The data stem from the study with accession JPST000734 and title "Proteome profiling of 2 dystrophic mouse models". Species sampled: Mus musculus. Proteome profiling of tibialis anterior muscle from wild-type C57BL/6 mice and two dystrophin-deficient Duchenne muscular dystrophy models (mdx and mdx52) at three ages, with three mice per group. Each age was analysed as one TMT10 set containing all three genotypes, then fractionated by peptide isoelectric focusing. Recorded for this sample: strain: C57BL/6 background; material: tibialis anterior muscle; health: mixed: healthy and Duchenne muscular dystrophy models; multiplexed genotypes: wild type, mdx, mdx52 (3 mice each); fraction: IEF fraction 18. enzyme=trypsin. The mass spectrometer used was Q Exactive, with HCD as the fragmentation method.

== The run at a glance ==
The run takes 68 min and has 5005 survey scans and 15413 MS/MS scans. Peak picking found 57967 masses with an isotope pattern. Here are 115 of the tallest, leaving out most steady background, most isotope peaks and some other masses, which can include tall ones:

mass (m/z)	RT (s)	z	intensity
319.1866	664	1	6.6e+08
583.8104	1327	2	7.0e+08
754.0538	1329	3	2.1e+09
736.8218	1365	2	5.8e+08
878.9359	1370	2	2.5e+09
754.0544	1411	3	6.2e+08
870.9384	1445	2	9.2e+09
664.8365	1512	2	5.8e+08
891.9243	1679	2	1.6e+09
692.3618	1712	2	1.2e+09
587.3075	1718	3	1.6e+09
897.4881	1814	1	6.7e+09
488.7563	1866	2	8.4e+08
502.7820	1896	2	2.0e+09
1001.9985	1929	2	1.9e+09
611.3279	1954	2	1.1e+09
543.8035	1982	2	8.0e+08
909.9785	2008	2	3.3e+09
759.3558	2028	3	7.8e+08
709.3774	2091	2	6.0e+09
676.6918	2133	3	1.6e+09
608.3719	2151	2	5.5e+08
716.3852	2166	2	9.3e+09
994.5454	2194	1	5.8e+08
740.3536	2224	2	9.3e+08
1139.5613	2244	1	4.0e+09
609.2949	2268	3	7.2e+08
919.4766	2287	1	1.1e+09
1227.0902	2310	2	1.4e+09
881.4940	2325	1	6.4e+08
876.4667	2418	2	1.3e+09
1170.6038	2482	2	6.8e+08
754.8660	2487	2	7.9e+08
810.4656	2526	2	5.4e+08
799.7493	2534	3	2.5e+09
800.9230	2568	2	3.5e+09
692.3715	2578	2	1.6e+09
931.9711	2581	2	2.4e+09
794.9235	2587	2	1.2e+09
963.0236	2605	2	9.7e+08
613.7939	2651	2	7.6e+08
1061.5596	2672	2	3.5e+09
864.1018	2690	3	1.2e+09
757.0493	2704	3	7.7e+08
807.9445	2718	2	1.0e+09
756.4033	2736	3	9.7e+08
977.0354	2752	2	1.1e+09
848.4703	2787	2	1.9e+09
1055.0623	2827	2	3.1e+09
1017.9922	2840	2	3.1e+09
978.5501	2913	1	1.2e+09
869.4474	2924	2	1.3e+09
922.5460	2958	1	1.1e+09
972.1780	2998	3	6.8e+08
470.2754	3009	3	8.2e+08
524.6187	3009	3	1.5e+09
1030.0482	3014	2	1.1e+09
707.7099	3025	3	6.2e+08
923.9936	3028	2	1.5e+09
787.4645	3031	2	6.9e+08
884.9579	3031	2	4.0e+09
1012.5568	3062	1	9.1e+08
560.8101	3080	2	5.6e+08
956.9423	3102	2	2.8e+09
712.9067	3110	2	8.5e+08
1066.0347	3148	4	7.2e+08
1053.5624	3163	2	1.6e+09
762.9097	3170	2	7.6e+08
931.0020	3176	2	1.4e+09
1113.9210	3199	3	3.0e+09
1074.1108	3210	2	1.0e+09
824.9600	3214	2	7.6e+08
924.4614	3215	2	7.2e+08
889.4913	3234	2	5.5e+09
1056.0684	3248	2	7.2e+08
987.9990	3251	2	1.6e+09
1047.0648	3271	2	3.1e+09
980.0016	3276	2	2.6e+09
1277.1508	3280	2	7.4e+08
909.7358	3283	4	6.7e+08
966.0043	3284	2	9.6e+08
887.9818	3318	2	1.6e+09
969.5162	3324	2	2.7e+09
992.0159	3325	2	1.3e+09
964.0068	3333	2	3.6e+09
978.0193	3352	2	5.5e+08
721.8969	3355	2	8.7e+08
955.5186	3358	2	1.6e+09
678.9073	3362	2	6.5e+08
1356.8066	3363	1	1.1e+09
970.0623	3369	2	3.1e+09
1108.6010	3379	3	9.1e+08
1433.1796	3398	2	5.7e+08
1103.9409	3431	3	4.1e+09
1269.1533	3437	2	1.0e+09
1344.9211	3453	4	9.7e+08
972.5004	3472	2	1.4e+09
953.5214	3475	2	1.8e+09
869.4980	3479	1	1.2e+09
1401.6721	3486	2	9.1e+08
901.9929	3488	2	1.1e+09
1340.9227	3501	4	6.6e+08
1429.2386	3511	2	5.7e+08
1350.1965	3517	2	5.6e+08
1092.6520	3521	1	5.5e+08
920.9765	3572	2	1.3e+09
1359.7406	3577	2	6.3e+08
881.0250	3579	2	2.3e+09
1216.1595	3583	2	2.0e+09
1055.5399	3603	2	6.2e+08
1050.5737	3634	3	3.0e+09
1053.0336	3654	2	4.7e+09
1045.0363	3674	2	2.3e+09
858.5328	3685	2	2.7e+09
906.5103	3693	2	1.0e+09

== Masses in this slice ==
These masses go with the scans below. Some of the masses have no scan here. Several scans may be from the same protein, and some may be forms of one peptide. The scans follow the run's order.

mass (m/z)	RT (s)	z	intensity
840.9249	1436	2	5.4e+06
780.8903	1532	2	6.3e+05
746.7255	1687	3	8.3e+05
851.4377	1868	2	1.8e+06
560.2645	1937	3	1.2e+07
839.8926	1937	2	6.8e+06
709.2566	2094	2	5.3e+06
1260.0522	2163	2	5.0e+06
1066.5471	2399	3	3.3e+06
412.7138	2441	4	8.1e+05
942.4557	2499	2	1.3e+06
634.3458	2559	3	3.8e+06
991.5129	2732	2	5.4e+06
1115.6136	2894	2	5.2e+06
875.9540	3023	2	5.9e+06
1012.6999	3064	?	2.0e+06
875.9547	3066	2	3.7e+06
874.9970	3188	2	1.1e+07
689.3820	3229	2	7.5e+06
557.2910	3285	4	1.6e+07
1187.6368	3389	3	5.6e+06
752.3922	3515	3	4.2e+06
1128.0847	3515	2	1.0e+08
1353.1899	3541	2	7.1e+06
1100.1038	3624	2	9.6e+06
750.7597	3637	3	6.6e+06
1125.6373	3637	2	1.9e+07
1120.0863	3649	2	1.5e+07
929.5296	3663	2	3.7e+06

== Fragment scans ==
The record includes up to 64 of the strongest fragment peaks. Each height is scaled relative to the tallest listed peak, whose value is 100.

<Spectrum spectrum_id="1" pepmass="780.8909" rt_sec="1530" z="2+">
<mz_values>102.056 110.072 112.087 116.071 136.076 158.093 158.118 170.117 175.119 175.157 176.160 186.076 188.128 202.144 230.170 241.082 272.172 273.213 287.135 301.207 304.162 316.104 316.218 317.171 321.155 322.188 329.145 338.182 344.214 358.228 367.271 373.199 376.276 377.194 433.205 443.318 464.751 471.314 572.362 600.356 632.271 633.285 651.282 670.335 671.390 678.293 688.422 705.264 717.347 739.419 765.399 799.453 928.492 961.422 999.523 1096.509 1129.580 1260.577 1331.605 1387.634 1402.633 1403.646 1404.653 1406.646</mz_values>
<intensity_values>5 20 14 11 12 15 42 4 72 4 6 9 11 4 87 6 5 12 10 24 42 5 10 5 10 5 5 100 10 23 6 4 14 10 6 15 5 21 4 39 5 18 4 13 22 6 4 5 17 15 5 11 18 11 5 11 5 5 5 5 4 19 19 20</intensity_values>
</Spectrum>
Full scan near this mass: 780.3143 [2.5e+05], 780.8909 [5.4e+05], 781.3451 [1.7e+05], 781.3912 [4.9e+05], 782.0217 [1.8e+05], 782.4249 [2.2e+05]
Likeliest peptide: (+229.16)-AGLEAQEAEEER
Confidence: 99%
Labelled peaks:
m/z 230.17: whole tag
m/z 175.12: y1
m/z 304.16: y2
m/z 600.36: b4
m/z 301.21: b1
m/z 358.23: b2
m/z 671.39: b5
m/z 471.31: b3
m/z 928.49: b7
m/z 633.29: y5
m/z 443.32: a3
m/z 158.09: y1-NH3
m/z 112.09: immonium R-NH3
m/z 273.21: a1
m/z 961.42: y8
m/z 799.45: b6
m/z 287.14: y2-NH3
m/z 433.21: y3
m/z 1260.58: y11
m/z 102.06: immonium E
m/z 329.15: int EAQ
m/z 999.52: b8
m/z 572.36: a4

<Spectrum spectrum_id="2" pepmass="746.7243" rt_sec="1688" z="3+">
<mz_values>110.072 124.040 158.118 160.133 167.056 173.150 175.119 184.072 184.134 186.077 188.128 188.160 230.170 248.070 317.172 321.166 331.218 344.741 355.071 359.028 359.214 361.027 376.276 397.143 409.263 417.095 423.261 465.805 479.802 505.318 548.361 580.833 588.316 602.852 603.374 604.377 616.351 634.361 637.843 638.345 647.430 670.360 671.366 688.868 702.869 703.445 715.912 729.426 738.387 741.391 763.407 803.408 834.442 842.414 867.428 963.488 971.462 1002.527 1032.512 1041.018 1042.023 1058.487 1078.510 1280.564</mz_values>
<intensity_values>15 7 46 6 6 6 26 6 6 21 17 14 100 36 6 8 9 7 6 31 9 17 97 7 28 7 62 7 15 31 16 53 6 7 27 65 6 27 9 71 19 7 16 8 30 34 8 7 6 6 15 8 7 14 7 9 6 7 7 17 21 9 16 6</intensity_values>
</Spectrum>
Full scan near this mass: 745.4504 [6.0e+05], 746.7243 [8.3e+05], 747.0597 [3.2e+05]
Likeliest peptide: (+229.16)-EK(+229.16)EISDDEAEEEK(+229.16)
Confidence: 99%
Labelled peaks:
m/z 230.17: whole tag
m/z 376.28: y1
m/z 638.35: b7²⁺
m/z 423.26: b3²⁺
m/z 580.83: b6²⁺
m/z 505.32: y2
m/z 702.87: b8²⁺
m/z 634.36: y3
m/z 1078.51: y7
m/z 479.80: b4²⁺
m/z 763.41: y4
m/z 331.22: a1
m/z 963.49: y6
m/z 359.21: b1
m/z 834.44: y5
m/z 867.43: b11²⁺
m/z 616.35: y3-H2O
m/z 1280.56: y9
m/z 738.39: b9²⁺

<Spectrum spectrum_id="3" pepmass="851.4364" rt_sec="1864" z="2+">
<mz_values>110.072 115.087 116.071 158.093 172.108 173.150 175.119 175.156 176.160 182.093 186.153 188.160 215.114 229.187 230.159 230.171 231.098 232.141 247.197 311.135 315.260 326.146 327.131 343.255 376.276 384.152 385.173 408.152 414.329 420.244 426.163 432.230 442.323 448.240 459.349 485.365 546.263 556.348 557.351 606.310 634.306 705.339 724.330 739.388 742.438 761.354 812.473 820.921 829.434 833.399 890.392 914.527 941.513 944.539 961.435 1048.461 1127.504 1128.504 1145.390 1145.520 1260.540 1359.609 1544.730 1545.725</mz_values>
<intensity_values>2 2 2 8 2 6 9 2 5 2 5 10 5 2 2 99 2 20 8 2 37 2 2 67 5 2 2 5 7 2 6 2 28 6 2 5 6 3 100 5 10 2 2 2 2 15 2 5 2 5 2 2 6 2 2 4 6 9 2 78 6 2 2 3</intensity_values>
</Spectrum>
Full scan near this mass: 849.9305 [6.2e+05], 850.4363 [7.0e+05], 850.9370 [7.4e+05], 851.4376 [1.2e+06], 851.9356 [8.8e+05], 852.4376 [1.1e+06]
Likeliest peptide: (+229.16)-LVDPSAESQGQEGR
Confidence: 99%
Labelled peaks:
m/z 557.35: b3
m/z 230.17: whole tag
m/z 1145.52: y11
m/z 343.26: b1
m/z 315.26: a1
m/z 442.32: b2
m/z 232.14: y2
m/z 761.35: y7
m/z 175.12: y1
m/z 158.09: y1-NH3
m/z 414.33: a2
m/z 1260.54: y12
m/z 546.26: y5
m/z 941.51: b7
m/z 1127.50: y11-H2O
m/z 215.11: y2-NH3
m/z 1048.46: y10
m/z 385.17: int PSAE
m/z 1359.61: y13
m/z 812.47: b6
m/z 961.44: y9
m/z 890.39: y8

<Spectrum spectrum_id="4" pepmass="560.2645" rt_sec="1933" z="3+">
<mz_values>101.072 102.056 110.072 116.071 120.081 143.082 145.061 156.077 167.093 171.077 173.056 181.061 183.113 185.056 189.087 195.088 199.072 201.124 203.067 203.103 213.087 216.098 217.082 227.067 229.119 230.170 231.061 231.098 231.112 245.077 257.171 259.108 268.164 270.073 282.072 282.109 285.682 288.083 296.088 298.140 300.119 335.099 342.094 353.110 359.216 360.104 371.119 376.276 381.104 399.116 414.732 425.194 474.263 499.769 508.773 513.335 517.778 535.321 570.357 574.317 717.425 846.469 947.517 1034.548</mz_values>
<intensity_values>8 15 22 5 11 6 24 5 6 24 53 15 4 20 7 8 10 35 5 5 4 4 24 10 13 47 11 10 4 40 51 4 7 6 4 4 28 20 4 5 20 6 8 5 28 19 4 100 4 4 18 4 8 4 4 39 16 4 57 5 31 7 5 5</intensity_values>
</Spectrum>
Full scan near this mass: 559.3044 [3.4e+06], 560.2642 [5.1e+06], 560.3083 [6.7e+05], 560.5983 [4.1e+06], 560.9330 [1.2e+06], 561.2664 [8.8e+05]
Likeliest peptide: GDDEDISTEFGHK(+229.16)
Confidence: 99%
Labelled peaks:
m/z 376.28: y1
m/z 570.36: y3
m/z 173.06: b2
m/z 257.17: y2²⁺
m/z 230.17: whole tag
m/z 245.08: int DE
m/z 513.34: y2
m/z 201.12: int IS
m/z 717.43: y4
m/z 285.68: y3²⁺
m/z 359.22: y4²⁺
m/z 171.08: int ST-H2O
m/z 217.08: int DE-CO
m/z 145.06: a2
m/z 110.07: immonium H
m/z 288.08: b3
m/z 360.10: int DDE
m/z 414.73: y5-H2O²⁺
m/z 517.78: y7²⁺
m/z 102.06: immonium E
m/z 229.12: int DI
m/z 120.08: immonium F
m/z 231.06: int DD
m/z 227.07: int DE-H2O
m/z 231.10: int TE
m/z 195.09: int GH
m/z 342.09: int DDE-H2O
m/z 474.26: y6²⁺
m/z 189.09: int ST
m/z 846.47: y5
m/z 167.09: int GH-CO
m/z 270.07: b3-H2O
m/z 1034.55: y7
m/z 203.10: int TE-CO
m/z 203.07: int DD-CO
m/z 574.32: y8²⁺
m/z 947.52: y6
m/z 213.09: int TE-H2O
m/z 183.11: int IS-H2O
m/z 508.77: y7-H2O²⁺
m/z 399.12: b4-H2O

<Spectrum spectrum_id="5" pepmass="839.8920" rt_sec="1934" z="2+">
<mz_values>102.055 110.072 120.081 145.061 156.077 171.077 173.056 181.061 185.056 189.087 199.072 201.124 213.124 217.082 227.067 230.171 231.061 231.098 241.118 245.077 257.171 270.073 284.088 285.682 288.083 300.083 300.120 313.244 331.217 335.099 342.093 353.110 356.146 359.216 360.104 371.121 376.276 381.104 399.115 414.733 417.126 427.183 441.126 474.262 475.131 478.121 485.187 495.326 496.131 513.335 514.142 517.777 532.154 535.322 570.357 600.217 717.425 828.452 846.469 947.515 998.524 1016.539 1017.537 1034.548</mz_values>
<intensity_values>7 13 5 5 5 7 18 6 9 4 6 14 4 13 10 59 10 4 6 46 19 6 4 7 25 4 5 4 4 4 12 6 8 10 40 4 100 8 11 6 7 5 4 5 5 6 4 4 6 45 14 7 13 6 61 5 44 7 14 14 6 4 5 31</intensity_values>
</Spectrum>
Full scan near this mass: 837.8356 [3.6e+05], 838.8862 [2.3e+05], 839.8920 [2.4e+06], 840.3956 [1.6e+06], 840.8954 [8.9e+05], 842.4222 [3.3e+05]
The same neutral mass as scan 4, at another charge and at about the same time. The peaks in common include that scan's y2, y3, y4, y5, y6, y6²⁺, y7 and y7²⁺.
Likeliest peptide: GDDEDISTEFGHK(+229.16)
Confidence: 99%
Labelled peaks:
m/z 376.28: y1
m/z 570.36: y3
m/z 230.17: whole tag
m/z 245.08: int DE
m/z 513.34: y2
m/z 717.43: y4
m/z 360.10: int DDE
m/z 1034.55: y7
m/z 288.08: b3
m/z 173.06: b2
m/z 947.52: y6
m/z 201.12: int IS
m/z 514.14: b5-H2O
m/z 846.47: y5
m/z 110.07: immonium H
m/z 532.15: b5
m/z 217.08: int DE-CO
m/z 342.09: int DDE-H2O
m/z 399.12: b4-H2O
m/z 231.06: int DD
m/z 227.07: int DE-H2O
m/z 517.78: y7²⁺
m/z 171.08: int ST-H2O
m/z 828.45: y5-H2O
m/z 417.13: b4
m/z 102.06: immonium E
m/z 270.07: b3-H2O
m/z 474.26: y6²⁺
m/z 475.13: int DDED
m/z 120.08: immonium F
m/z 145.06: a2
m/z 1017.54: y7-H2O iso1
m/z 495.33: y2-H2O
m/z 189.09: int ST
m/z 1016.54: y7-H2O
m/z 231.10: int TE

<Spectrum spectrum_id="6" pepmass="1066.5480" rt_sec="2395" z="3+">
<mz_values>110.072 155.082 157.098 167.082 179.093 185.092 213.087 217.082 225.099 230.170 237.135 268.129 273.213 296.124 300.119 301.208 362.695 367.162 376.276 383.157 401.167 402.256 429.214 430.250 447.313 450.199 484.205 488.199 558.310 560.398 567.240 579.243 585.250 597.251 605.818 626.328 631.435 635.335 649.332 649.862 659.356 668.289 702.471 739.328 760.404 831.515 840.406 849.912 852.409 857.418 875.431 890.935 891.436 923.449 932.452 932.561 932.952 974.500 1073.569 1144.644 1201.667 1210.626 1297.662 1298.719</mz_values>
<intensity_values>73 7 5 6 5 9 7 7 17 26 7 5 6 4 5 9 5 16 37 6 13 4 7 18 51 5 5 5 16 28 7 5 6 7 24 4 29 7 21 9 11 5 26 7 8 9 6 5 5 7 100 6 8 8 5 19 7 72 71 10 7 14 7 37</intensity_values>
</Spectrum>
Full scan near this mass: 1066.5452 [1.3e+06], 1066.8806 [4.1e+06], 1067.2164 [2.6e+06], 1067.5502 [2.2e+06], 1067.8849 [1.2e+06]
Likeliest peptide: (+229.16)-AEQTTDVVHSPSTDTTPGPDTEAALAK(+229.16)
Confidence: 99%
Labelled peaks:
m/z 875.43: b6
m/z 110.07: immonium H
m/z 974.50: b7
m/z 1073.57: b8
m/z 447.31: y2
m/z 1298.72: y11
m/z 376.28: y1
m/z 631.44: y4
m/z 560.40: y3
m/z 230.17: whole tag
m/z 702.47: y5
m/z 605.82: b9²⁺
m/z 649.33: b10²⁺
m/z 932.56: y7
m/z 430.25: b2
m/z 225.10: int HS
m/z 367.16: int PGPD
m/z 558.31: b3
m/z 1210.63: b9
m/z 401.17: int PSTD
m/z 659.36: b4
m/z 1144.64: y9
m/z 301.21: b1
m/z 649.86: y11²⁺
m/z 185.09: int SP
m/z 831.52: y6
m/z 891.44: b15-H2O²⁺ iso1
m/z 760.40: b5
m/z 597.25: int PGPDTE
m/z 213.09: int PD
m/z 1201.67: y10
m/z 155.08: int PG
m/z 237.14: int VH
m/z 857.42: b6-H2O
m/z 217.08: int TD
m/z 1297.66: b10
m/z 585.25: int PDTEAA
m/z 273.21: a1
m/z 890.94: b15-H2O²⁺
m/z 167.08: int SP-H2O
m/z 840.41: b14-H2O²⁺
m/z 157.10: int SP-CO
m/z 402.26: a2

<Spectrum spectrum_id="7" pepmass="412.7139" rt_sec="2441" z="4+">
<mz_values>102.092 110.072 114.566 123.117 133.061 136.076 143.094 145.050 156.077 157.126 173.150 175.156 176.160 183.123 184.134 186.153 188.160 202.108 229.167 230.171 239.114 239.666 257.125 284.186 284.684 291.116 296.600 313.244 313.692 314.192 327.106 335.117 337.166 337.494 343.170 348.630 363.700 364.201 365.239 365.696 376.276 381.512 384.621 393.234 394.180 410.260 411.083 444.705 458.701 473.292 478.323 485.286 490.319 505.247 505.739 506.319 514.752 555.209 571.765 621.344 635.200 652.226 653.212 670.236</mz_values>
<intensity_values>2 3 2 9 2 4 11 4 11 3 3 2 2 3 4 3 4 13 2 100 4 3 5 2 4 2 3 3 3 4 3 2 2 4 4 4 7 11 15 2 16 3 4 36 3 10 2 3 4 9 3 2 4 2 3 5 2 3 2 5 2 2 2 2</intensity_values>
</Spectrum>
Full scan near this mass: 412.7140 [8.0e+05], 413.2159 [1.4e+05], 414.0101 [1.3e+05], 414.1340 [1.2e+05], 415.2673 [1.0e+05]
Likeliest peptide: (+229.16)-YIDQEELNK(+229.16) plus a calcium ion in place of two protons (+37.947 Da), site not determined
Confidence: 90%
Labelled peaks:
m/z 230.17: whole tag
m/z 393.23: b1
m/z 376.28: y1
m/z 365.24: a1
m/z 473.29: y2-NH3
m/z 621.34: b3
m/z 506.32: b2
m/z 136.08: immonium Y
m/z 490.32: y2
m/z 478.32: a2
m/z 505.74: y6-NH3²⁺
m/z 571.77: y7²⁺
m/z 505.25: y6-H2O²⁺

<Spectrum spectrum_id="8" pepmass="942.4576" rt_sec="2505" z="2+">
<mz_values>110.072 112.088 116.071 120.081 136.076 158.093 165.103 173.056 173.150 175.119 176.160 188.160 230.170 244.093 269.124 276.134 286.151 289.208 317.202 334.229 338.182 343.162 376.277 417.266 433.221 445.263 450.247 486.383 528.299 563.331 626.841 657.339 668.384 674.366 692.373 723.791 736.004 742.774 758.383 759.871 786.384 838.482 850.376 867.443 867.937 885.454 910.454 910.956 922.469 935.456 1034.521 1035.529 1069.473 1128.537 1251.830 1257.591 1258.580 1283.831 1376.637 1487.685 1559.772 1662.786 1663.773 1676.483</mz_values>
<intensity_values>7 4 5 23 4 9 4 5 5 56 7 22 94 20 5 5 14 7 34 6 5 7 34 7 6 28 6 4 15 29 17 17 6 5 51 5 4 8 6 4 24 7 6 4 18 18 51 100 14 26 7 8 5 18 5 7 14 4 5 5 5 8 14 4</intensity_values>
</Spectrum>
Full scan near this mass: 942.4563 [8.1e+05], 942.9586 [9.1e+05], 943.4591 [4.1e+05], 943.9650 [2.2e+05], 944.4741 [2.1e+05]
Likeliest peptide: (+229.16)-SQM(+15.99)EEVQDELFQR
Confidence: 99%
Labelled peaks:
m/z 910.96: prec-CH4SO²⁺ iso1
m/z 230.17: whole tag
m/z 175.12: y1
m/z 910.45: prec-CH4SO²⁺
m/z 692.37: y5
m/z 317.20: b1
m/z 563.33: y4
m/z 445.26: b2
m/z 935.46: y7
m/z 786.38: b5-CH4SO
m/z 120.08: immonium F
m/z 1128.54: b8-CH4SO
m/z 885.45: b6-CH4SO
m/z 657.34: b4-CH4SO
m/z 528.30: b3-CH4SO
m/z 286.15: y2-NH3
m/z 158.09: y1-NH3
m/z 1035.53: y8 iso1
m/z 289.21: a1
m/z 1034.52: y8
m/z 417.27: a2
m/z 343.16: int VQD
m/z 450.25: y3
m/z 433.22: y3-NH3
m/z 850.38: b5
m/z 674.37: y5-H2O
m/z 112.09: immonium R-NH3

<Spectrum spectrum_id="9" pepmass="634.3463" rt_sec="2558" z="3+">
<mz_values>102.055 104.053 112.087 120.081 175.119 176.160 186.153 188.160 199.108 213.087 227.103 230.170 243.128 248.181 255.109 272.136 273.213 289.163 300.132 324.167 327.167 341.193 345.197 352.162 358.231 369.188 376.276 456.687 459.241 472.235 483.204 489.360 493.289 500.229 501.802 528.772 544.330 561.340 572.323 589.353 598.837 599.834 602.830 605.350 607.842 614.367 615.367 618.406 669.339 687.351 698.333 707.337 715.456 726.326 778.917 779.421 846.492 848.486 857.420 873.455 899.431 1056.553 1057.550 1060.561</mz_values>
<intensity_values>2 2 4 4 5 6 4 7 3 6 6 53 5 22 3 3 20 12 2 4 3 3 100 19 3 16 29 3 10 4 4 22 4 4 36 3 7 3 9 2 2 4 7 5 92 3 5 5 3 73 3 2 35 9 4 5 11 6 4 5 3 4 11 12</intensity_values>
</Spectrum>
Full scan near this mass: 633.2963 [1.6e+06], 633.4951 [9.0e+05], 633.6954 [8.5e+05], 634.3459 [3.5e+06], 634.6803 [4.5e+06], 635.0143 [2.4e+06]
Likeliest peptide: (+229.16)-N(+0.98)NLDPDRMPEIK(+229.16)
Confidence: 99%
Labelled peaks:
m/z 345.20: b1
m/z 607.84: y8²⁺
m/z 687.35: b4
m/z 230.17: whole tag
m/z 501.80: y6²⁺
m/z 715.46: y4
m/z 376.28: y1
m/z 489.36: y2
m/z 369.19: int PDR
m/z 846.49: y5
m/z 459.24: b2
m/z 726.33: int PDRMPE
m/z 572.32: b3
m/z 544.33: a3
m/z 213.09: int DP
m/z 227.10: int PE
m/z 618.41: y3
m/z 779.42: y11²⁺ iso1
m/z 112.09: immonium R-NH3
m/z 500.23: int PDRM
m/z 493.29: y6-NH3²⁺
m/z 778.92: y11²⁺
m/z 899.43: b6
m/z 272.14: int DR
m/z 669.34: b4-H2O
m/z 358.23: y4²⁺
m/z 199.11: int PE-CO
m/z 104.05: immonium M
m/z 598.84: y8-H2O²⁺
m/z 102.06: immonium E

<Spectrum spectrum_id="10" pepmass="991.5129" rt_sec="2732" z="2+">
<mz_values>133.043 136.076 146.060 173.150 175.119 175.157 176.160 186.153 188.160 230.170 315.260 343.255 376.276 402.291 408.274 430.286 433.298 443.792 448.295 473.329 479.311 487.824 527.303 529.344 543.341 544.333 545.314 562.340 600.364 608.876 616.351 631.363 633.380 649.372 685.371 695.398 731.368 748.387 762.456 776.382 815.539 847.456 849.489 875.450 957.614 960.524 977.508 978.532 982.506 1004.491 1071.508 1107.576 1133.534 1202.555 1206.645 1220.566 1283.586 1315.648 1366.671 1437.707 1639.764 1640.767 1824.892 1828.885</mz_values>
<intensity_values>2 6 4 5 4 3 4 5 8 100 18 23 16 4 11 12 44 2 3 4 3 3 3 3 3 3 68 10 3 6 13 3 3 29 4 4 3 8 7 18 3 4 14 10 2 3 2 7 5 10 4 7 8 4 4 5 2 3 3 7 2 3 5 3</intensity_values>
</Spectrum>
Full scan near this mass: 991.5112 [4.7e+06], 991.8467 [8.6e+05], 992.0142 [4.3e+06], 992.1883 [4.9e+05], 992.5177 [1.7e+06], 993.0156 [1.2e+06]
Likeliest peptide: (+229.16)-LSDAC(+57.02)VEESISEGK(+229.16)
Confidence: 99%
Labelled peaks:
m/z 230.17: whole tag
m/z 545.31: b3
m/z 433.30: y2
m/z 649.37: y4
m/z 343.26: b1
m/z 315.26: a1
m/z 776.38: b5
m/z 376.28: y1
m/z 849.49: y6
m/z 616.35: b4
m/z 430.29: b2
m/z 875.45: b6
m/z 1004.49: b7
m/z 562.34: y3
m/z 1133.53: b8
m/z 748.39: a5
m/z 978.53: y7
m/z 1107.58: y8
m/z 1437.71: y11
m/z 762.46: y5
m/z 1220.57: b9
m/z 982.51: prec-H2O²⁺
m/z 847.46: a6
m/z 1202.56: b9-H2O
m/z 402.29: a2
m/z 1206.65: y9
m/z 527.30: b3-H2O
m/z 960.52: y7-H2O
m/z 1366.67: y10
m/z 1315.65: b10-H2O
m/z 544.33: y3-H2O
m/z 1640.77: y13 iso1
m/z 631.36: y4-H2O
m/z 1639.76: y13
m/z 133.04: immonium C(cam)

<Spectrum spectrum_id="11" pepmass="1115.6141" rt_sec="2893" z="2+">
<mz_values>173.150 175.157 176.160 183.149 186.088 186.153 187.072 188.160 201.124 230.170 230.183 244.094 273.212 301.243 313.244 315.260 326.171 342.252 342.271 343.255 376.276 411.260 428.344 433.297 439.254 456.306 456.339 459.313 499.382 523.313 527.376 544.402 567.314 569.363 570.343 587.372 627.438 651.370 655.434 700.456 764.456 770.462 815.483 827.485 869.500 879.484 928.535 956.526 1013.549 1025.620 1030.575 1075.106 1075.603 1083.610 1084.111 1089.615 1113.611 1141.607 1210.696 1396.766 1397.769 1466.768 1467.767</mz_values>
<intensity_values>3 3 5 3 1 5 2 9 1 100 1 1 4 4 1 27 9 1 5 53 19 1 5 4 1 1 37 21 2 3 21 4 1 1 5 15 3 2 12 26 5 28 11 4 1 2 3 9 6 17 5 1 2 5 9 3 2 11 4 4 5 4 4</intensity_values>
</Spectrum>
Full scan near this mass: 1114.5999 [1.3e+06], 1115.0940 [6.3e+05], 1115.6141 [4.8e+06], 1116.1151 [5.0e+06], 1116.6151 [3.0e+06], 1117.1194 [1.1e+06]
Likeliest peptide: (+229.16)-ILAQDGEGQPIDIQM(+15.99)K(+229.16)
Confidence: 99%
Labelled peaks:
m/z 230.17: whole tag
m/z 343.26: b1
m/z 456.34: b2
m/z 770.46: b5
m/z 315.26: a1
m/z 700.46: y4-CH4SO
m/z 527.38: b3
m/z 459.31: y2-CH4SO
m/z 376.28: y1
m/z 1025.62: y7-CH4SO
m/z 587.37: y3-CH4SO
m/z 655.43: b4
m/z 815.48: y5-CH4SO
m/z 1141.61: b9
m/z 1084.11: prec-CH4SO²⁺ iso1
m/z 326.17: int PID
m/z 956.53: b7
m/z 1013.55: b8
m/z 428.34: a2
m/z 1397.77: y11-CH4SO iso1
m/z 764.46: y4
m/z 1083.61: prec-CH4SO²⁺
m/z 1467.77: b12 iso1
m/z 1396.77: y11-CH4SO
m/z 827.49: b6
m/z 1210.70: y9-CH4SO
m/z 1466.77: b12
m/z 1089.62: y7
m/z 523.31: y2
m/z 928.54: a7
m/z 627.44: a4
m/z 499.38: a3
m/z 1113.61: a9
m/z 651.37: y3
m/z 879.48: y5
m/z 187.07: int GE
m/z 186.09: int GQ
m/z 567.31: int PIDIQ
m/z 244.09: int QD
m/z 439.25: int PIDI

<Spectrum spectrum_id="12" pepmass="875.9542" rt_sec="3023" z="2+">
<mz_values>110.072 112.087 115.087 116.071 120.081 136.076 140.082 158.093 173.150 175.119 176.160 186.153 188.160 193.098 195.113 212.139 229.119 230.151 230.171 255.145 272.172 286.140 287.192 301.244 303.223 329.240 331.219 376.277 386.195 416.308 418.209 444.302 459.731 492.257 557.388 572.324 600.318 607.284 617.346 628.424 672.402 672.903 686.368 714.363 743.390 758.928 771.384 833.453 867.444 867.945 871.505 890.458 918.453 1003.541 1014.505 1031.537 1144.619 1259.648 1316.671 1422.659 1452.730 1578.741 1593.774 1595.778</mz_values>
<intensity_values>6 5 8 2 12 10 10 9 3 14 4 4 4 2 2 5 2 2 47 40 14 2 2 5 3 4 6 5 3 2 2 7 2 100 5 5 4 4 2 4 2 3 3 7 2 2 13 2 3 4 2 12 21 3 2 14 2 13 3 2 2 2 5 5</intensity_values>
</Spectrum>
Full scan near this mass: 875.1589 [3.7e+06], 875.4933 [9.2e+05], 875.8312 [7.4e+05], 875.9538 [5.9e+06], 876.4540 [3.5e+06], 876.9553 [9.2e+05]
Likeliest peptide: (+229.16)-VD(-18.01)SSNGFLIDGYPR
Confidence: 55%
Alternatives: (+229.16)-VDSS(-18.01)NGFLIDGYPR (15%); (+229.16)-VDS(-18.01)SNGFLIDGYPR (15%)
Labelled peaks (first sequence):
m/z 492.26: y4
m/z 230.17: whole tag
m/z 255.15: y2-NH3
m/z 918.45: b7
m/z 272.17: y2
m/z 1031.54: b8
m/z 175.12: y1
m/z 1259.65: b10
m/z 771.38: b6
m/z 890.46: a7
m/z 120.08: immonium F
m/z 136.08: immonium Y
m/z 158.09: y1-NH3
m/z 714.36: b5
m/z 112.09: immonium R-NH3
m/z 572.32: a4
m/z 301.24: a1
m/z 607.28: y5
m/z 329.24: b1
m/z 600.32: b4
m/z 867.95: prec-NH3²⁺ iso1
m/z 1316.67: b11
m/z 1003.54: a8
m/z 867.44: prec-NH3²⁺
m/z 686.37: a5
m/z 1144.62: b9
m/z 743.39: a6
m/z 833.45: y7
m/z 1422.66: y13
m/z 286.14: int IDG
m/z 229.12: int ID
m/z 1014.51: b8-NH3
m/z 418.21: y3-NH3

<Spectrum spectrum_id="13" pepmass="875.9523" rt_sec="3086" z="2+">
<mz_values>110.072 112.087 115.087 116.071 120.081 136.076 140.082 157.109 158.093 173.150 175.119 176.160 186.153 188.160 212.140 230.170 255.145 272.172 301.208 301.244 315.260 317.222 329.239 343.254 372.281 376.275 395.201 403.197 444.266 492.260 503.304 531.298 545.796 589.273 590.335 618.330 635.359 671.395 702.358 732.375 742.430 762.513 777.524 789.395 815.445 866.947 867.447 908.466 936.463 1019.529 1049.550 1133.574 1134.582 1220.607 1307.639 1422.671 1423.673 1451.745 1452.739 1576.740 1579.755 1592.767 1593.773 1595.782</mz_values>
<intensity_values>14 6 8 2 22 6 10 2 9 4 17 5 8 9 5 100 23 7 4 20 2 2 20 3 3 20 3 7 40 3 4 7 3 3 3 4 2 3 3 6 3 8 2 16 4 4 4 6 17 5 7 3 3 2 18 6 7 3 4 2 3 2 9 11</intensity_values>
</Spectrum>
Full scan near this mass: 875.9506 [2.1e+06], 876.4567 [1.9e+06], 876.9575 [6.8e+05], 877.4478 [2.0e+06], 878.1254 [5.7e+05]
Likeliest peptide: (+229.16)-VDSSNGFLID(-18.01)GYPR
Confidence: 90%
Labelled peaks:
m/z 230.17: whole tag
m/z 444.27: b2
m/z 255.15: y2-NH3
m/z 120.08: immonium F
m/z 329.24: b1
m/z 301.24: a1
m/z 1307.64: y12
m/z 936.46: b7
m/z 175.12: y1
m/z 789.40: b6
m/z 158.09: y1-NH3
m/z 1423.67: y13 iso1
m/z 272.17: y2
m/z 1049.55: b8
m/z 531.30: b3
m/z 732.38: b5
m/z 908.47: a7
m/z 136.08: immonium Y
m/z 1422.67: y13
m/z 112.09: immonium R-NH3
m/z 1019.53: y9
m/z 867.45: prec-NH3²⁺
m/z 503.30: a3
m/z 815.45: y7
m/z 618.33: b4
m/z 866.95: prec-H2O²⁺
m/z 702.36: y6
m/z 589.27: y5
m/z 492.26: y4
m/z 1134.58: y10 iso1
m/z 1133.57: y10
m/z 590.34: a4
m/z 157.11: y1-H2O
m/z 1220.61: y11

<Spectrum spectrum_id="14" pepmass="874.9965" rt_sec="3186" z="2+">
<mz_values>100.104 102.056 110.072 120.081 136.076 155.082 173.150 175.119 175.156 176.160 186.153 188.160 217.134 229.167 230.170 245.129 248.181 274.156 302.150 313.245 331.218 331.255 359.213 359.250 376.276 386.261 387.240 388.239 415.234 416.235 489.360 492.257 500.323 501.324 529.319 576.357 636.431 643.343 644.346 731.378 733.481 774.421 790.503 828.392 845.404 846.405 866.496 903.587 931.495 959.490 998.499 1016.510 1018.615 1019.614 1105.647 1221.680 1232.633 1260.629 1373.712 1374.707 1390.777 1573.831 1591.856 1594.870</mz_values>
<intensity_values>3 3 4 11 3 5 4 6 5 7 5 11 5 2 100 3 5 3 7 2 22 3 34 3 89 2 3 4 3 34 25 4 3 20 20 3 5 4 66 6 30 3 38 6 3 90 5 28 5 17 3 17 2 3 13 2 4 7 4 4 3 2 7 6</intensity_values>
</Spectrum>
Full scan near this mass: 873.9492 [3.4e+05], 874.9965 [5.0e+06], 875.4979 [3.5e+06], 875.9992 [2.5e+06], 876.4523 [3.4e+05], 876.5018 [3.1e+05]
Likeliest peptide: (+229.16)-EGIDSDIGPFIK(+229.16)
Confidence: 99%
Labelled peaks:
m/z 230.17: whole tag
m/z 846.41: b6
m/z 376.28: y1
m/z 644.35: b4
m/z 790.50: y5
m/z 359.21: b1
m/z 416.24: b2
m/z 733.48: y4
m/z 903.59: y6
m/z 489.36: y2
m/z 331.22: a1
m/z 501.32: a3
m/z 529.32: b3
m/z 1016.51: b8
m/z 959.49: b7
m/z 1105.65: y8
m/z 120.08: immonium F
m/z 302.15: int GPF
m/z 1260.63: b10
m/z 828.39: b6-H2O
m/z 731.38: b5
m/z 217.13: int PF-CO
m/z 931.50: a7
m/z 155.08: int GP
m/z 636.43: y3
m/z 1374.71: b11 iso1
m/z 1373.71: b11
m/z 388.24: a2
m/z 1232.63: a10
m/z 245.13: int PF
m/z 359.25: y1-NH3
m/z 415.23: int IGPF
m/z 1390.78: y11
m/z 1019.61: y7 iso1
m/z 998.50: b8-H2O
m/z 102.06: immonium E
m/z 1018.62: y7

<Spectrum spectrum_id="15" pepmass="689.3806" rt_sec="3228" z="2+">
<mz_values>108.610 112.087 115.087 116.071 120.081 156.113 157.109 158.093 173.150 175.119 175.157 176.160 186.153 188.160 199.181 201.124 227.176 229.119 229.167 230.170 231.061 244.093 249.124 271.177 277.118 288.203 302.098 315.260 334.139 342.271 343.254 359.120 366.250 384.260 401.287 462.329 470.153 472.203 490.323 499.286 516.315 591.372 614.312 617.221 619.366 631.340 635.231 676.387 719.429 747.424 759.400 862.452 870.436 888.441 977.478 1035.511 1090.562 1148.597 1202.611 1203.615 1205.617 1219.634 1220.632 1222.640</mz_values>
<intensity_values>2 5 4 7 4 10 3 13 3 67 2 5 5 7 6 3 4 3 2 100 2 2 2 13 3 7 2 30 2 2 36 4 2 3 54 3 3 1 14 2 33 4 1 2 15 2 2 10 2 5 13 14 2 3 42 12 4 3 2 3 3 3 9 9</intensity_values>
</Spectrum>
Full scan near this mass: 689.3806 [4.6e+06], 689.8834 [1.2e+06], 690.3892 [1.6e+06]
Likeliest peptide: (+229.16)-IFEGAN(+0.98)DILR
Confidence: 99%
Labelled peaks:
m/z 230.17: whole tag
m/z 175.12: y1
m/z 401.29: y3
m/z 977.48: b7
m/z 343.25: b1
m/z 516.32: y4
m/z 315.26: a1
m/z 619.37: b3
m/z 862.45: b6
m/z 490.32: b2
m/z 759.40: y7
m/z 271.18: y2-NH3
m/z 158.09: y1-NH3
m/z 1035.51: y9
m/z 676.39: b4
m/z 288.20: y2
m/z 199.18: int IL-CO
m/z 747.42: b5
m/z 112.09: immonium R-NH3
m/z 120.08: immonium F
m/z 1090.56: b8
m/z 359.12: int GAN(+0.98)D
m/z 591.37: a3
m/z 227.18: int IL
m/z 201.12: int DI-CO
m/z 229.12: int DI
m/z 462.33: a2
m/z 888.44: y8
m/z 277.12: int FE
m/z 384.26: y3-NH3
m/z 157.11: y1-H2O
m/z 499.29: y4-NH3
m/z 719.43: a5
m/z 231.06: int N(+0.98)D
m/z 244.09: int GAN(+0.98)
m/z 334.14: int FEG
m/z 302.10: int AN(+0.98)D
m/z 249.12: int FE-CO
m/z 631.34: y5
m/z 870.44: y8-H2O
m/z 614.31: y5-NH3

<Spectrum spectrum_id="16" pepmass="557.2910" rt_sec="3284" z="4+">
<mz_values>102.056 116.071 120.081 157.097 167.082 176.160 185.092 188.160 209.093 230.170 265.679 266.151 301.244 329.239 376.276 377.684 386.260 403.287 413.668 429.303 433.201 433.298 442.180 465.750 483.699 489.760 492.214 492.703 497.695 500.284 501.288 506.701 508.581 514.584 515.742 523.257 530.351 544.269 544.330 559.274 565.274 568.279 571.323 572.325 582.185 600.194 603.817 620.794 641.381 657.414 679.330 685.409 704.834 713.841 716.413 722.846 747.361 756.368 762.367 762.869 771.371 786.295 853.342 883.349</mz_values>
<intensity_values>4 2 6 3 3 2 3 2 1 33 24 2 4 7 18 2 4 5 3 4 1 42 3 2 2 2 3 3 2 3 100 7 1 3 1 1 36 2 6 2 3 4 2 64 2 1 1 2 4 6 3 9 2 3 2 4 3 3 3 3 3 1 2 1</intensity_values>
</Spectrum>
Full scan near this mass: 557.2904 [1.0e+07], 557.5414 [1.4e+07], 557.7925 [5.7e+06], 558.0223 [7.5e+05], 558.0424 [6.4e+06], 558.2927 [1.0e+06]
Likeliest peptide: (+229.16)-VGDAIPSVEVFEGEPGK(+229.16) with a calcium ion in place of two protons (+37.947 Da) (unlocalised)
Confidence: 90%
Labelled peaks:
m/z 501.29: b3
m/z 572.33: b4
m/z 433.30: y2
m/z 530.35: y3
m/z 230.17: whole tag
m/z 265.68: y3²⁺
m/z 376.28: y1
m/z 685.41: b5
m/z 329.24: b1
m/z 120.08: immonium F
m/z 544.33: a4
m/z 657.41: a5
m/z 301.24: a1
m/z 102.06: immonium E
m/z 722.85: y11²⁺
m/z 386.26: b2
m/z 565.27: y8²⁺
m/z 771.37: y12²⁺
m/z 713.84: y11-H2O²⁺
m/z 167.08: int PS-H2O
m/z 762.87: y12-H2O²⁺ iso1
m/z 762.37: y12-H2O²⁺
m/z 679.33: y10²⁺
m/z 157.10: int PS-CO
m/z 185.09: int PS
m/z 620.79: y9-H2O²⁺
m/z 377.68: y5²⁺
m/z 433.20: y6-H2O²⁺
m/z 515.74: y7²⁺

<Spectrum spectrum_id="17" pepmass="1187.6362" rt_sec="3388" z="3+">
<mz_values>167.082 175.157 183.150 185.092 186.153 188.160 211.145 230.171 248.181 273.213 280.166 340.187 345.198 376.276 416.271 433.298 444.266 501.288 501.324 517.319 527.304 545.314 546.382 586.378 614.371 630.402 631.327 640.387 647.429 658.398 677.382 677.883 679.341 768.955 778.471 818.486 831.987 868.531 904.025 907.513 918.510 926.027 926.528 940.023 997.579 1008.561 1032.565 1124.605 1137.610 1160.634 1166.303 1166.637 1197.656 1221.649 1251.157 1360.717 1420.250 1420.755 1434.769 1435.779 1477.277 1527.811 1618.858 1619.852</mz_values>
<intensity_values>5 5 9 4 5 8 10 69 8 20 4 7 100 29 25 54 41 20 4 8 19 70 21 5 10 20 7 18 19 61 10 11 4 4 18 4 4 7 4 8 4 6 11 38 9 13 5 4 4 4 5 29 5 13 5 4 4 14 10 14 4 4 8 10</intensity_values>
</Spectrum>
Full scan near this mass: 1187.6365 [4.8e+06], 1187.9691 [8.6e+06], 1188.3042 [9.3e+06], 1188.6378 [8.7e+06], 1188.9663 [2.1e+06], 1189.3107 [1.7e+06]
Likeliest peptide: (+229.16)-DVTLPLEAERPLVTDM(+15.99)TPSLETEMTLGK(+229.16)
Confidence: 99%
Labelled peaks:
m/z 345.20: b1
m/z 545.31: b3
m/z 230.17: whole tag
m/z 658.40: b4
m/z 433.30: y2
m/z 444.27: b2
m/z 940.02: b15²⁺
m/z 376.28: y1
m/z 416.27: a2
m/z 546.38: y3
m/z 630.40: y4-NH3
m/z 527.30: b3-H2O
m/z 647.43: y4
m/z 640.39: b4-H2O
m/z 778.47: y5
m/z 1435.78: y11 iso1
m/z 1008.56: y7
m/z 677.88: b10²⁺ iso1
m/z 677.38: b10²⁺
m/z 1434.77: y11
m/z 1619.85: y13-CH4SO iso1
m/z 211.15: int LP
m/z 183.15: int LP-CO
m/z 997.58: b7
m/z 1618.86: y13-CH4SO
m/z 907.51: y6
m/z 517.32: a3
m/z 340.19: int PLE
m/z 868.53: b6
m/z 1166.30: prec-CH4SO³⁺
m/z 1197.66: b9
m/z 167.08: int PS-H2O
m/z 1137.61: y8
m/z 185.09: int PS
m/z 831.99: b13²⁺

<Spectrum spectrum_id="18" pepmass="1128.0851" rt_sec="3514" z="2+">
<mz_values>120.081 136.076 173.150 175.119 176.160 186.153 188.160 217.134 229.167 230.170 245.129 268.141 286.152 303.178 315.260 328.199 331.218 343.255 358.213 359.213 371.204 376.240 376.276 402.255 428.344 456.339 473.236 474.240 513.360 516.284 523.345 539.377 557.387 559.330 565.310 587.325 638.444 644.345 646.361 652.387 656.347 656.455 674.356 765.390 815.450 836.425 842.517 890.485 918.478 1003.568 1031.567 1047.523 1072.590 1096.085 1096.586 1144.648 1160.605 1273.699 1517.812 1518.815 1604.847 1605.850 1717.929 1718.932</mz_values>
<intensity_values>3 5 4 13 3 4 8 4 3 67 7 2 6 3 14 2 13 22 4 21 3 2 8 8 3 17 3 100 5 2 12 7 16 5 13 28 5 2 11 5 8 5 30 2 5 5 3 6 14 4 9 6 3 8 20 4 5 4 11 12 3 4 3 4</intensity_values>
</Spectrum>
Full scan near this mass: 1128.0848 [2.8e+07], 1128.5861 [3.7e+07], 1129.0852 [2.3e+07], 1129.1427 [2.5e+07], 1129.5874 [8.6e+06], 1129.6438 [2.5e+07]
Likeliest peptide: (+229.16)-EDLSPFIIQM(+15.99)AAEYVQR
Confidence: 99%
Labelled peaks:
m/z 474.24: b2
m/z 230.17: whole tag
m/z 674.36: b4
m/z 587.33: b3
m/z 359.21: b1
m/z 1096.59: prec-CH4SO²⁺ iso1
m/z 918.48: b6
m/z 175.12: y1
m/z 565.31: y4
m/z 331.22: a1
m/z 1518.82: y13-CH4SO iso1
m/z 646.36: a4
m/z 1517.81: y13-CH4SO
m/z 1031.57: b7
m/z 656.35: b4-H2O
m/z 1096.09: prec-CH4SO²⁺
m/z 245.13: int PF
m/z 286.15: y2-NH3
m/z 890.49: a6
m/z 1047.52: y9-CH4SO
m/z 1160.61: y10-CH4SO
m/z 559.33: a3
m/z 836.43: y7
m/z 136.08: immonium Y
m/z 217.13: int PF-CO
m/z 1144.65: b8
m/z 1605.85: y14-CH4SO iso1
m/z 1718.93: y15-CH4SO iso1
m/z 1003.57: a7
m/z 1273.70: y11-CH4SO
m/z 358.21: int PFI
m/z 303.18: y2
m/z 1604.85: y14-CH4SO
m/z 120.08: immonium F
m/z 1717.93: y15-CH4SO
m/z 765.39: y6

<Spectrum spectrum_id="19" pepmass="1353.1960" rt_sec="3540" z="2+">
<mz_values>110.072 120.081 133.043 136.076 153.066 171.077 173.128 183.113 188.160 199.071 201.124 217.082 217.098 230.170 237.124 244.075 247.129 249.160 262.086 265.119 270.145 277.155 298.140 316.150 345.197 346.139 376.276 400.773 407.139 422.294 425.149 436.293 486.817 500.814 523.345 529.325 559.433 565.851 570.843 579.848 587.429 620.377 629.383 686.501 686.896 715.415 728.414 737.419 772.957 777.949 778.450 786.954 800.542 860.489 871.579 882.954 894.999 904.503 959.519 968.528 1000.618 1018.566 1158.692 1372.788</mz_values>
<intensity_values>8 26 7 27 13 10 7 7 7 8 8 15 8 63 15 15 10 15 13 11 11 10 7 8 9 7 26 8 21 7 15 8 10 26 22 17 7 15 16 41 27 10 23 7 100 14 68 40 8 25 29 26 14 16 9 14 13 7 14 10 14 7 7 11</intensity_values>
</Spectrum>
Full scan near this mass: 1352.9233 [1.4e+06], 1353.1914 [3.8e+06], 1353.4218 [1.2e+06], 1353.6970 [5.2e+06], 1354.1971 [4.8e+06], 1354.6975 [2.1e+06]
Likeliest peptide: (+229.16)-K(+229.16)VNAEGTVDTVFSEVC(+57.02)TYLD
Confidence: 99%
Labelled peaks:
m/z 728.41: b10-H2O²⁺
m/z 230.17: whole tag
m/z 737.42: b10²⁺
m/z 778.45: b11-NH3²⁺
m/z 136.08: immonium Y
m/z 587.43: b1
m/z 786.95: b11²⁺
m/z 120.08: immonium F
m/z 777.95: b11-H2O²⁺
m/z 407.14: int C(+57.02)TY-H2O
m/z 860.49: b12²⁺
m/z 425.15: int C(+57.02)TY
m/z 1000.62: b5
m/z 959.52: b14-H2O²⁺
m/z 800.54: b3
m/z 895.00: b13-H2O²⁺
m/z 1372.79: b9
m/z 968.53: b14²⁺
m/z 247.13: y2
m/z 871.58: b4
m/z 316.15: int TVD
m/z 559.43: a1
m/z 133.04: immonium C(cam)
m/z 686.50: b2
m/z 298.14: int TVD-H2O
m/z 1158.69: b7

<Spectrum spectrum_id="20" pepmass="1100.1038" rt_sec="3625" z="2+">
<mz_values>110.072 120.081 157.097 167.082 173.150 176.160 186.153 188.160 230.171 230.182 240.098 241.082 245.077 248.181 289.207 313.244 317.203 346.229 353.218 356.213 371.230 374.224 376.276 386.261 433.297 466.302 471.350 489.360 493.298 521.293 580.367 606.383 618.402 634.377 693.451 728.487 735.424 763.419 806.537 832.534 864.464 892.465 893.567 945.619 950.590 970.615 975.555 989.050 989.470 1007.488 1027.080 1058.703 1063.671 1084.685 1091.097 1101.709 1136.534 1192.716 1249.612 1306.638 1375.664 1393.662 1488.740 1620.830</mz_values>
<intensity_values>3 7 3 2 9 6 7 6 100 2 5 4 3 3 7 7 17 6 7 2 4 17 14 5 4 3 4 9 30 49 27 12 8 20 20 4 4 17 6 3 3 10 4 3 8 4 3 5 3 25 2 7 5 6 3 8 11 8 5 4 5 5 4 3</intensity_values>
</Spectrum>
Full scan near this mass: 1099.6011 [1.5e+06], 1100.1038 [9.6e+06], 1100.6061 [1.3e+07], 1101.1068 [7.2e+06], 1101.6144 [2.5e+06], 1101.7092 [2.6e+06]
Likeliest peptide: (+229.16)-SGFIEEDELGSILK(+229.16)GF
Confidence: 99%
Labelled peaks:
m/z 230.17: whole tag
m/z 521.29: b3
m/z 493.30: a3
m/z 580.37: y3
m/z 1007.49: b7
m/z 634.38: b4
m/z 693.45: y4
m/z 317.20: b1
m/z 763.42: b5
m/z 374.22: b2
m/z 606.38: a4
m/z 1136.53: b8
m/z 892.47: b6
m/z 950.59: y7
m/z 1192.72: y9
m/z 289.21: a1
m/z 120.08: immonium F
m/z 346.23: a2
m/z 806.54: y5
m/z 1375.66: b11-H2O
m/z 989.05: b14²⁺
m/z 1249.61: b9
m/z 1393.66: b11
m/z 1063.67: y8
m/z 371.23: int LGSI
m/z 471.35: int LK(+229.16)
m/z 1488.74: b12-H2O
m/z 1306.64: b10
m/z 893.57: y6
m/z 735.42: a5
m/z 245.08: int ED
m/z 989.47: b7-H2O
m/z 864.46: a6
m/z 1091.10: prec-H2O²⁺
m/z 356.21: b2-H2O

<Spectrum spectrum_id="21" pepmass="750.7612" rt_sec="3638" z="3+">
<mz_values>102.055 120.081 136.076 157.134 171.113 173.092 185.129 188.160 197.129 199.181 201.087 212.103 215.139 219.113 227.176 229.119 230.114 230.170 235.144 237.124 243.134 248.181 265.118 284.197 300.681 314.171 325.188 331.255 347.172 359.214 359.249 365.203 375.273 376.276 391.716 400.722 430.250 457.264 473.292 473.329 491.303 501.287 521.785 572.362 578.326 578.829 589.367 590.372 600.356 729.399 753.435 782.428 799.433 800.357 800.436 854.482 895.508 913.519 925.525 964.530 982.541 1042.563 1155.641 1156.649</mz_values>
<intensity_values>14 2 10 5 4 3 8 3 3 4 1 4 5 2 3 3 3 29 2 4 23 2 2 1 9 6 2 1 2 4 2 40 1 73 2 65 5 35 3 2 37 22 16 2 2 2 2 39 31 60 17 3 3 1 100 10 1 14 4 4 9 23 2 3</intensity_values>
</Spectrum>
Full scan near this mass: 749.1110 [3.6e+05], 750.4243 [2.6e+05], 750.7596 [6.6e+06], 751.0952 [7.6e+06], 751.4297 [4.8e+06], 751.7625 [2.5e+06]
Likeliest peptide: (+229.16)-EAAVEALELLGATYVDK(+229.16)
Confidence: 99%
Labelled peaks:
m/z 800.44: b6
m/z 376.28: y1
m/z 729.40: b5
m/z 590.37: y3
m/z 491.30: y2
m/z 600.36: b4
m/z 230.17: whole tag
m/z 1042.56: b8
m/z 243.13: int LE
m/z 501.29: b3
m/z 753.44: y4
m/z 102.06: immonium E
m/z 913.52: b7
m/z 854.48: y5
m/z 136.08: immonium Y
m/z 982.54: y7
m/z 185.13: int AL
m/z 314.17: int EAL
m/z 157.13: int AL-CO
m/z 430.25: b2
m/z 215.14: int LE-CO
m/z 237.12: int TY-CO
m/z 199.18: int LL-CO
m/z 171.11: int AV
m/z 964.53: y7-H2O
m/z 925.53: y6
m/z 359.21: b1
m/z 212.10: int GAT-H2O
m/z 227.18: int LL
m/z 782.43: b6-H2O
m/z 1156.65: b9 iso1
m/z 473.29: a3
m/z 229.12: int VE
m/z 230.11: int GAT
m/z 173.09: int AT
m/z 1155.64: b9
m/z 265.12: int TY
m/z 572.36: y3-H2O
m/z 359.25: y1-NH3
m/z 201.09: int EA
m/z 895.51: b7-H2O
m/z 284.20: int LLG

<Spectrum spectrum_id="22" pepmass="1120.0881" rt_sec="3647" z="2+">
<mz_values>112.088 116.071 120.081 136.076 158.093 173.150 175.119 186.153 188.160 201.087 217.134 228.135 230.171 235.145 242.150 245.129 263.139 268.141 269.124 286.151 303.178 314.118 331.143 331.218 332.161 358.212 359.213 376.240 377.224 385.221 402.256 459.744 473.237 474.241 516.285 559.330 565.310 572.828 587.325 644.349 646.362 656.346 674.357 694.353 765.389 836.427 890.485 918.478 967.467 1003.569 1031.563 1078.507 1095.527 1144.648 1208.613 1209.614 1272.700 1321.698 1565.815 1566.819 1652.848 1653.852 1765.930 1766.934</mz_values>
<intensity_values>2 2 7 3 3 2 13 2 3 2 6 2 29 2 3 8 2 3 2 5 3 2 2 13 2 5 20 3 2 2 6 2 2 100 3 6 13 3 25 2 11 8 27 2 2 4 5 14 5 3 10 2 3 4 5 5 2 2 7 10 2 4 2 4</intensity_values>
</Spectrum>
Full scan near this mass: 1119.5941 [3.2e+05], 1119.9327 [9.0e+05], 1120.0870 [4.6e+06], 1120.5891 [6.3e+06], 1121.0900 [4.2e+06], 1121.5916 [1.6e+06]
Relative to scan 18, this peptide measures about 15.99 Da lighter. Recurring here: scan 18's b6, b7, b8, y1, y2, y4, y6 and y7.
Likeliest peptide: (+229.16)-EDLSPFIIQMAAEYVQR
Confidence: 99%
Labelled peaks:
m/z 474.24: b2
m/z 230.17: whole tag
m/z 674.36: b4
m/z 587.33: b3
m/z 359.21: b1
m/z 918.48: b6
m/z 331.22: a1
m/z 565.31: y4
m/z 175.12: y1
m/z 646.36: a4
m/z 1031.56: b7
m/z 1566.82: y13 iso1
m/z 245.13: int PF
m/z 656.35: b4-H2O
m/z 1565.82: y13
m/z 120.08: immonium F
m/z 559.33: a3
m/z 217.13: int PF-CO
m/z 1209.61: y10 iso1
m/z 1208.61: y10
m/z 286.15: y2-NH3
m/z 358.21: int PFI
m/z 890.49: a6
m/z 967.47: y8
m/z 836.43: y7
m/z 1766.93: y15 iso1
m/z 1144.65: b8
m/z 1653.85: y14 iso1
m/z 1003.57: a7
m/z 136.08: immonium Y
m/z 242.15: int IQ
m/z 303.18: y2
m/z 158.09: y1-NH3
m/z 1095.53: y9
m/z 1765.93: y15
m/z 1321.70: y11
m/z 201.09: int AE
m/z 694.35: y5
m/z 1078.51: y9-NH3
m/z 1652.85: y14
m/z 765.39: y6
m/z 332.16: int SPF
m/z 1272.70: b9
m/z 112.09: immonium R-NH3
m/z 263.14: int YV
m/z 235.15: int YV-CO
m/z 331.14: int QMA
m/z 385.22: y3-NH3
m/z 228.14: int VQ

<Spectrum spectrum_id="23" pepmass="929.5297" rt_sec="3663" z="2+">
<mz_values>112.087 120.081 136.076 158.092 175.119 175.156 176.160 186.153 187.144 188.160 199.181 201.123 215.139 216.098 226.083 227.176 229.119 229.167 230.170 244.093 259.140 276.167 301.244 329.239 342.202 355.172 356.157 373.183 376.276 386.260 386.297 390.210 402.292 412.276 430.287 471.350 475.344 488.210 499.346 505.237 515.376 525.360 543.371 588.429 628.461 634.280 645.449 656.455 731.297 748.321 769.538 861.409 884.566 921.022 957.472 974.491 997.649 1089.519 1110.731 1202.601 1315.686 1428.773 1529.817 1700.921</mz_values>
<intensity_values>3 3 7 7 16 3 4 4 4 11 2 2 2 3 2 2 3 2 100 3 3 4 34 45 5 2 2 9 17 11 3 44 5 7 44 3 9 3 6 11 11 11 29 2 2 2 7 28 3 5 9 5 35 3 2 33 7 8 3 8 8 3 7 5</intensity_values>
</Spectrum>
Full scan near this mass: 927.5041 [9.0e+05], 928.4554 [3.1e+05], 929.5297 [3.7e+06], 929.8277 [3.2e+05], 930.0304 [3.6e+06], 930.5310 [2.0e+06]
Likeliest peptide: (+229.16)-VTILLDLLNEDNTR
Confidence: 99%
Labelled peaks:
m/z 230.17: whole tag
m/z 329.24: b1
m/z 390.21: y3
m/z 430.29: b2
m/z 884.57: b6
m/z 301.24: a1
m/z 974.49: y8
m/z 543.37: b3
m/z 656.46: b4
m/z 175.12: y1
m/z 515.38: a3
m/z 505.24: y4
m/z 525.36: b3-H2O
m/z 373.18: y3-NH3
m/z 769.54: b5
m/z 1202.60: y10
m/z 1315.69: y11
m/z 1089.52: y9
m/z 412.28: b2-H2O
m/z 1529.82: y13
m/z 997.65: b7
m/z 158.09: y1-NH3
m/z 861.41: y7
m/z 342.20: int LLD
m/z 402.29: a2
m/z 748.32: y6
m/z 276.17: y2
m/z 187.14: int TI-CO
m/z 244.09: int NE
m/z 731.30: y6-NH3
m/z 1428.77: y12
m/z 921.02: prec-NH3²⁺
m/z 216.10: int NT
m/z 259.14: y2-NH3
m/z 488.21: y4-NH3
m/z 1110.73: b8
m/z 229.12: int LD
m/z 112.09: immonium R-NH3
m/z 199.18: int IL-CO
m/z 628.46: a4
m/z 215.14: int TI
m/z 227.18: int IL
m/z 201.12: int LD-CO
m/z 226.08: int NE-H2O
m/z 634.28: y5
m/z 957.47: y8-NH3

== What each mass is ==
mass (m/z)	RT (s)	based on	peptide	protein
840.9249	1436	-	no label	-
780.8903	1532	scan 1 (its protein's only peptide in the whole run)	(+229.16)-AGLEAQEAEEER	Syne2 (rests on one peptide)
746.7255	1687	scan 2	(+229.16)-EK(+229.16)EISDDEAEEEK(+229.16)	Hsp90ab1
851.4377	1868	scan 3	(+229.16)-LVDPSAESQGQEGR	Ttn (or a close relative)
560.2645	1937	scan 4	GDDEDISTEFGHK(+229.16)	Hrc
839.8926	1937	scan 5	GDDEDISTEFGHK(+229.16)	Hrc
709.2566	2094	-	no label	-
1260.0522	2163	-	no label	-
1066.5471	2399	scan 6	(+229.16)-AEQTTDVVHSPSTDTTPGPDTEAALAK(+229.16)	Map4
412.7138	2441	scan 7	(+229.16)-YIDQEELNK(+229.16) with a calcium ion in place of two protons (+37.947 Da); the site is not settled	Hsp90ab1 (or a close relative)
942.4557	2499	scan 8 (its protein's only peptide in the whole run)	(+229.16)-SQM(+15.99)EEVQDELFQR	Eps8 (rests on one peptide)
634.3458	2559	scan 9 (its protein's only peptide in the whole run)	(+229.16)-N(+0.98)NLDPDRMPEIK(+229.16)	Art3 (rests on one peptide)
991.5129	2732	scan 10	(+229.16)-LSDAC(+57.02)VEESISEGK(+229.16)	Dst
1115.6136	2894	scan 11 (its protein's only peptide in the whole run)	(+229.16)-ILAQDGEGQPIDIQM(+15.99)K(+229.16)	Flnb (rests on one peptide)
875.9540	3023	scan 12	(+229.16)-VD(-18.01)SSNGFLIDGYPR (site uncertain)	Ak1
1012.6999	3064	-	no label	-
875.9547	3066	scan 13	(+229.16)-VDSSNGFLID(-18.01)GYPR	Ak1
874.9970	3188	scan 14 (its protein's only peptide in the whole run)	(+229.16)-EGIDSDIGPFIK(+229.16)	Jak1 (rests on one peptide)
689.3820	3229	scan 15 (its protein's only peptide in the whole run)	(+229.16)-IFEGAN(+0.98)DILR	Acadvl (rests on one peptide)
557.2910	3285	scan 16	(+229.16)-VGDAIPSVEVFEGEPGK(+229.16) and a calcium ion in place of two protons (+37.947 Da), position not fixed by the fragments	Prdx5
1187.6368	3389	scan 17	(+229.16)-DVTLPLEAERPLVTDM(+15.99)TPSLETEMTLGK(+229.16)	Map4
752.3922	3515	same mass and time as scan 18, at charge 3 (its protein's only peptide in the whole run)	(+229.16)-EDLSPFIIQM(+15.99)AAEYVQR	Nid1 (rests on one peptide)
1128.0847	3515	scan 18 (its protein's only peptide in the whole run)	(+229.16)-EDLSPFIIQM(+15.99)AAEYVQR	Nid1 (rests on one peptide)
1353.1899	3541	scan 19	(+229.16)-K(+229.16)VNAEGTVDTVFSEVC(+57.02)TYLD	Ak1
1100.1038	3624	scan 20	(+229.16)-SGFIEEDELGSILK(+229.16)GF	Pvalb
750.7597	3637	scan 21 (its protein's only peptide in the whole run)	(+229.16)-EAAVEALELLGATYVDK(+229.16)	Fem1aa (or a close relative) (rests on one peptide)
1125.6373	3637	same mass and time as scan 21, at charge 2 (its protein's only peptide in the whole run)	(+229.16)-EAAVEALELLGATYVDK(+229.16)	Fem1aa (or a close relative) (rests on one peptide)
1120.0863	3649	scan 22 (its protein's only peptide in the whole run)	(+229.16)-EDLSPFIIQMAAEYVQR	Nid1 (rests on one peptide)
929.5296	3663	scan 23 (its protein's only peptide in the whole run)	(+229.16)-VTILLDLLNEDNTR	Rnf213 (rests on one peptide)

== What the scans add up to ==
- Scans 2 and 7: 2 peptides of Heat shock protein HSP 90-beta (Hsp90ab1, P11499). These scans cover residues 222-234 and 276-284 of its 724 residues. 1 of the peptides could also come from a close relative.
- Scans 6 and 17: 2 peptides of Microtubule-associated protein 4 (Map4, P27546). These scans cover residues 245-271 and 431-458 of its 1125 residues.
- Scans 12, 13 and 19: 2 peptides of Adenylate kinase isoenzyme 1 (Ak1, Q9R0Y5). These scans cover residues 84-97 and 172-191 of its 194 residues.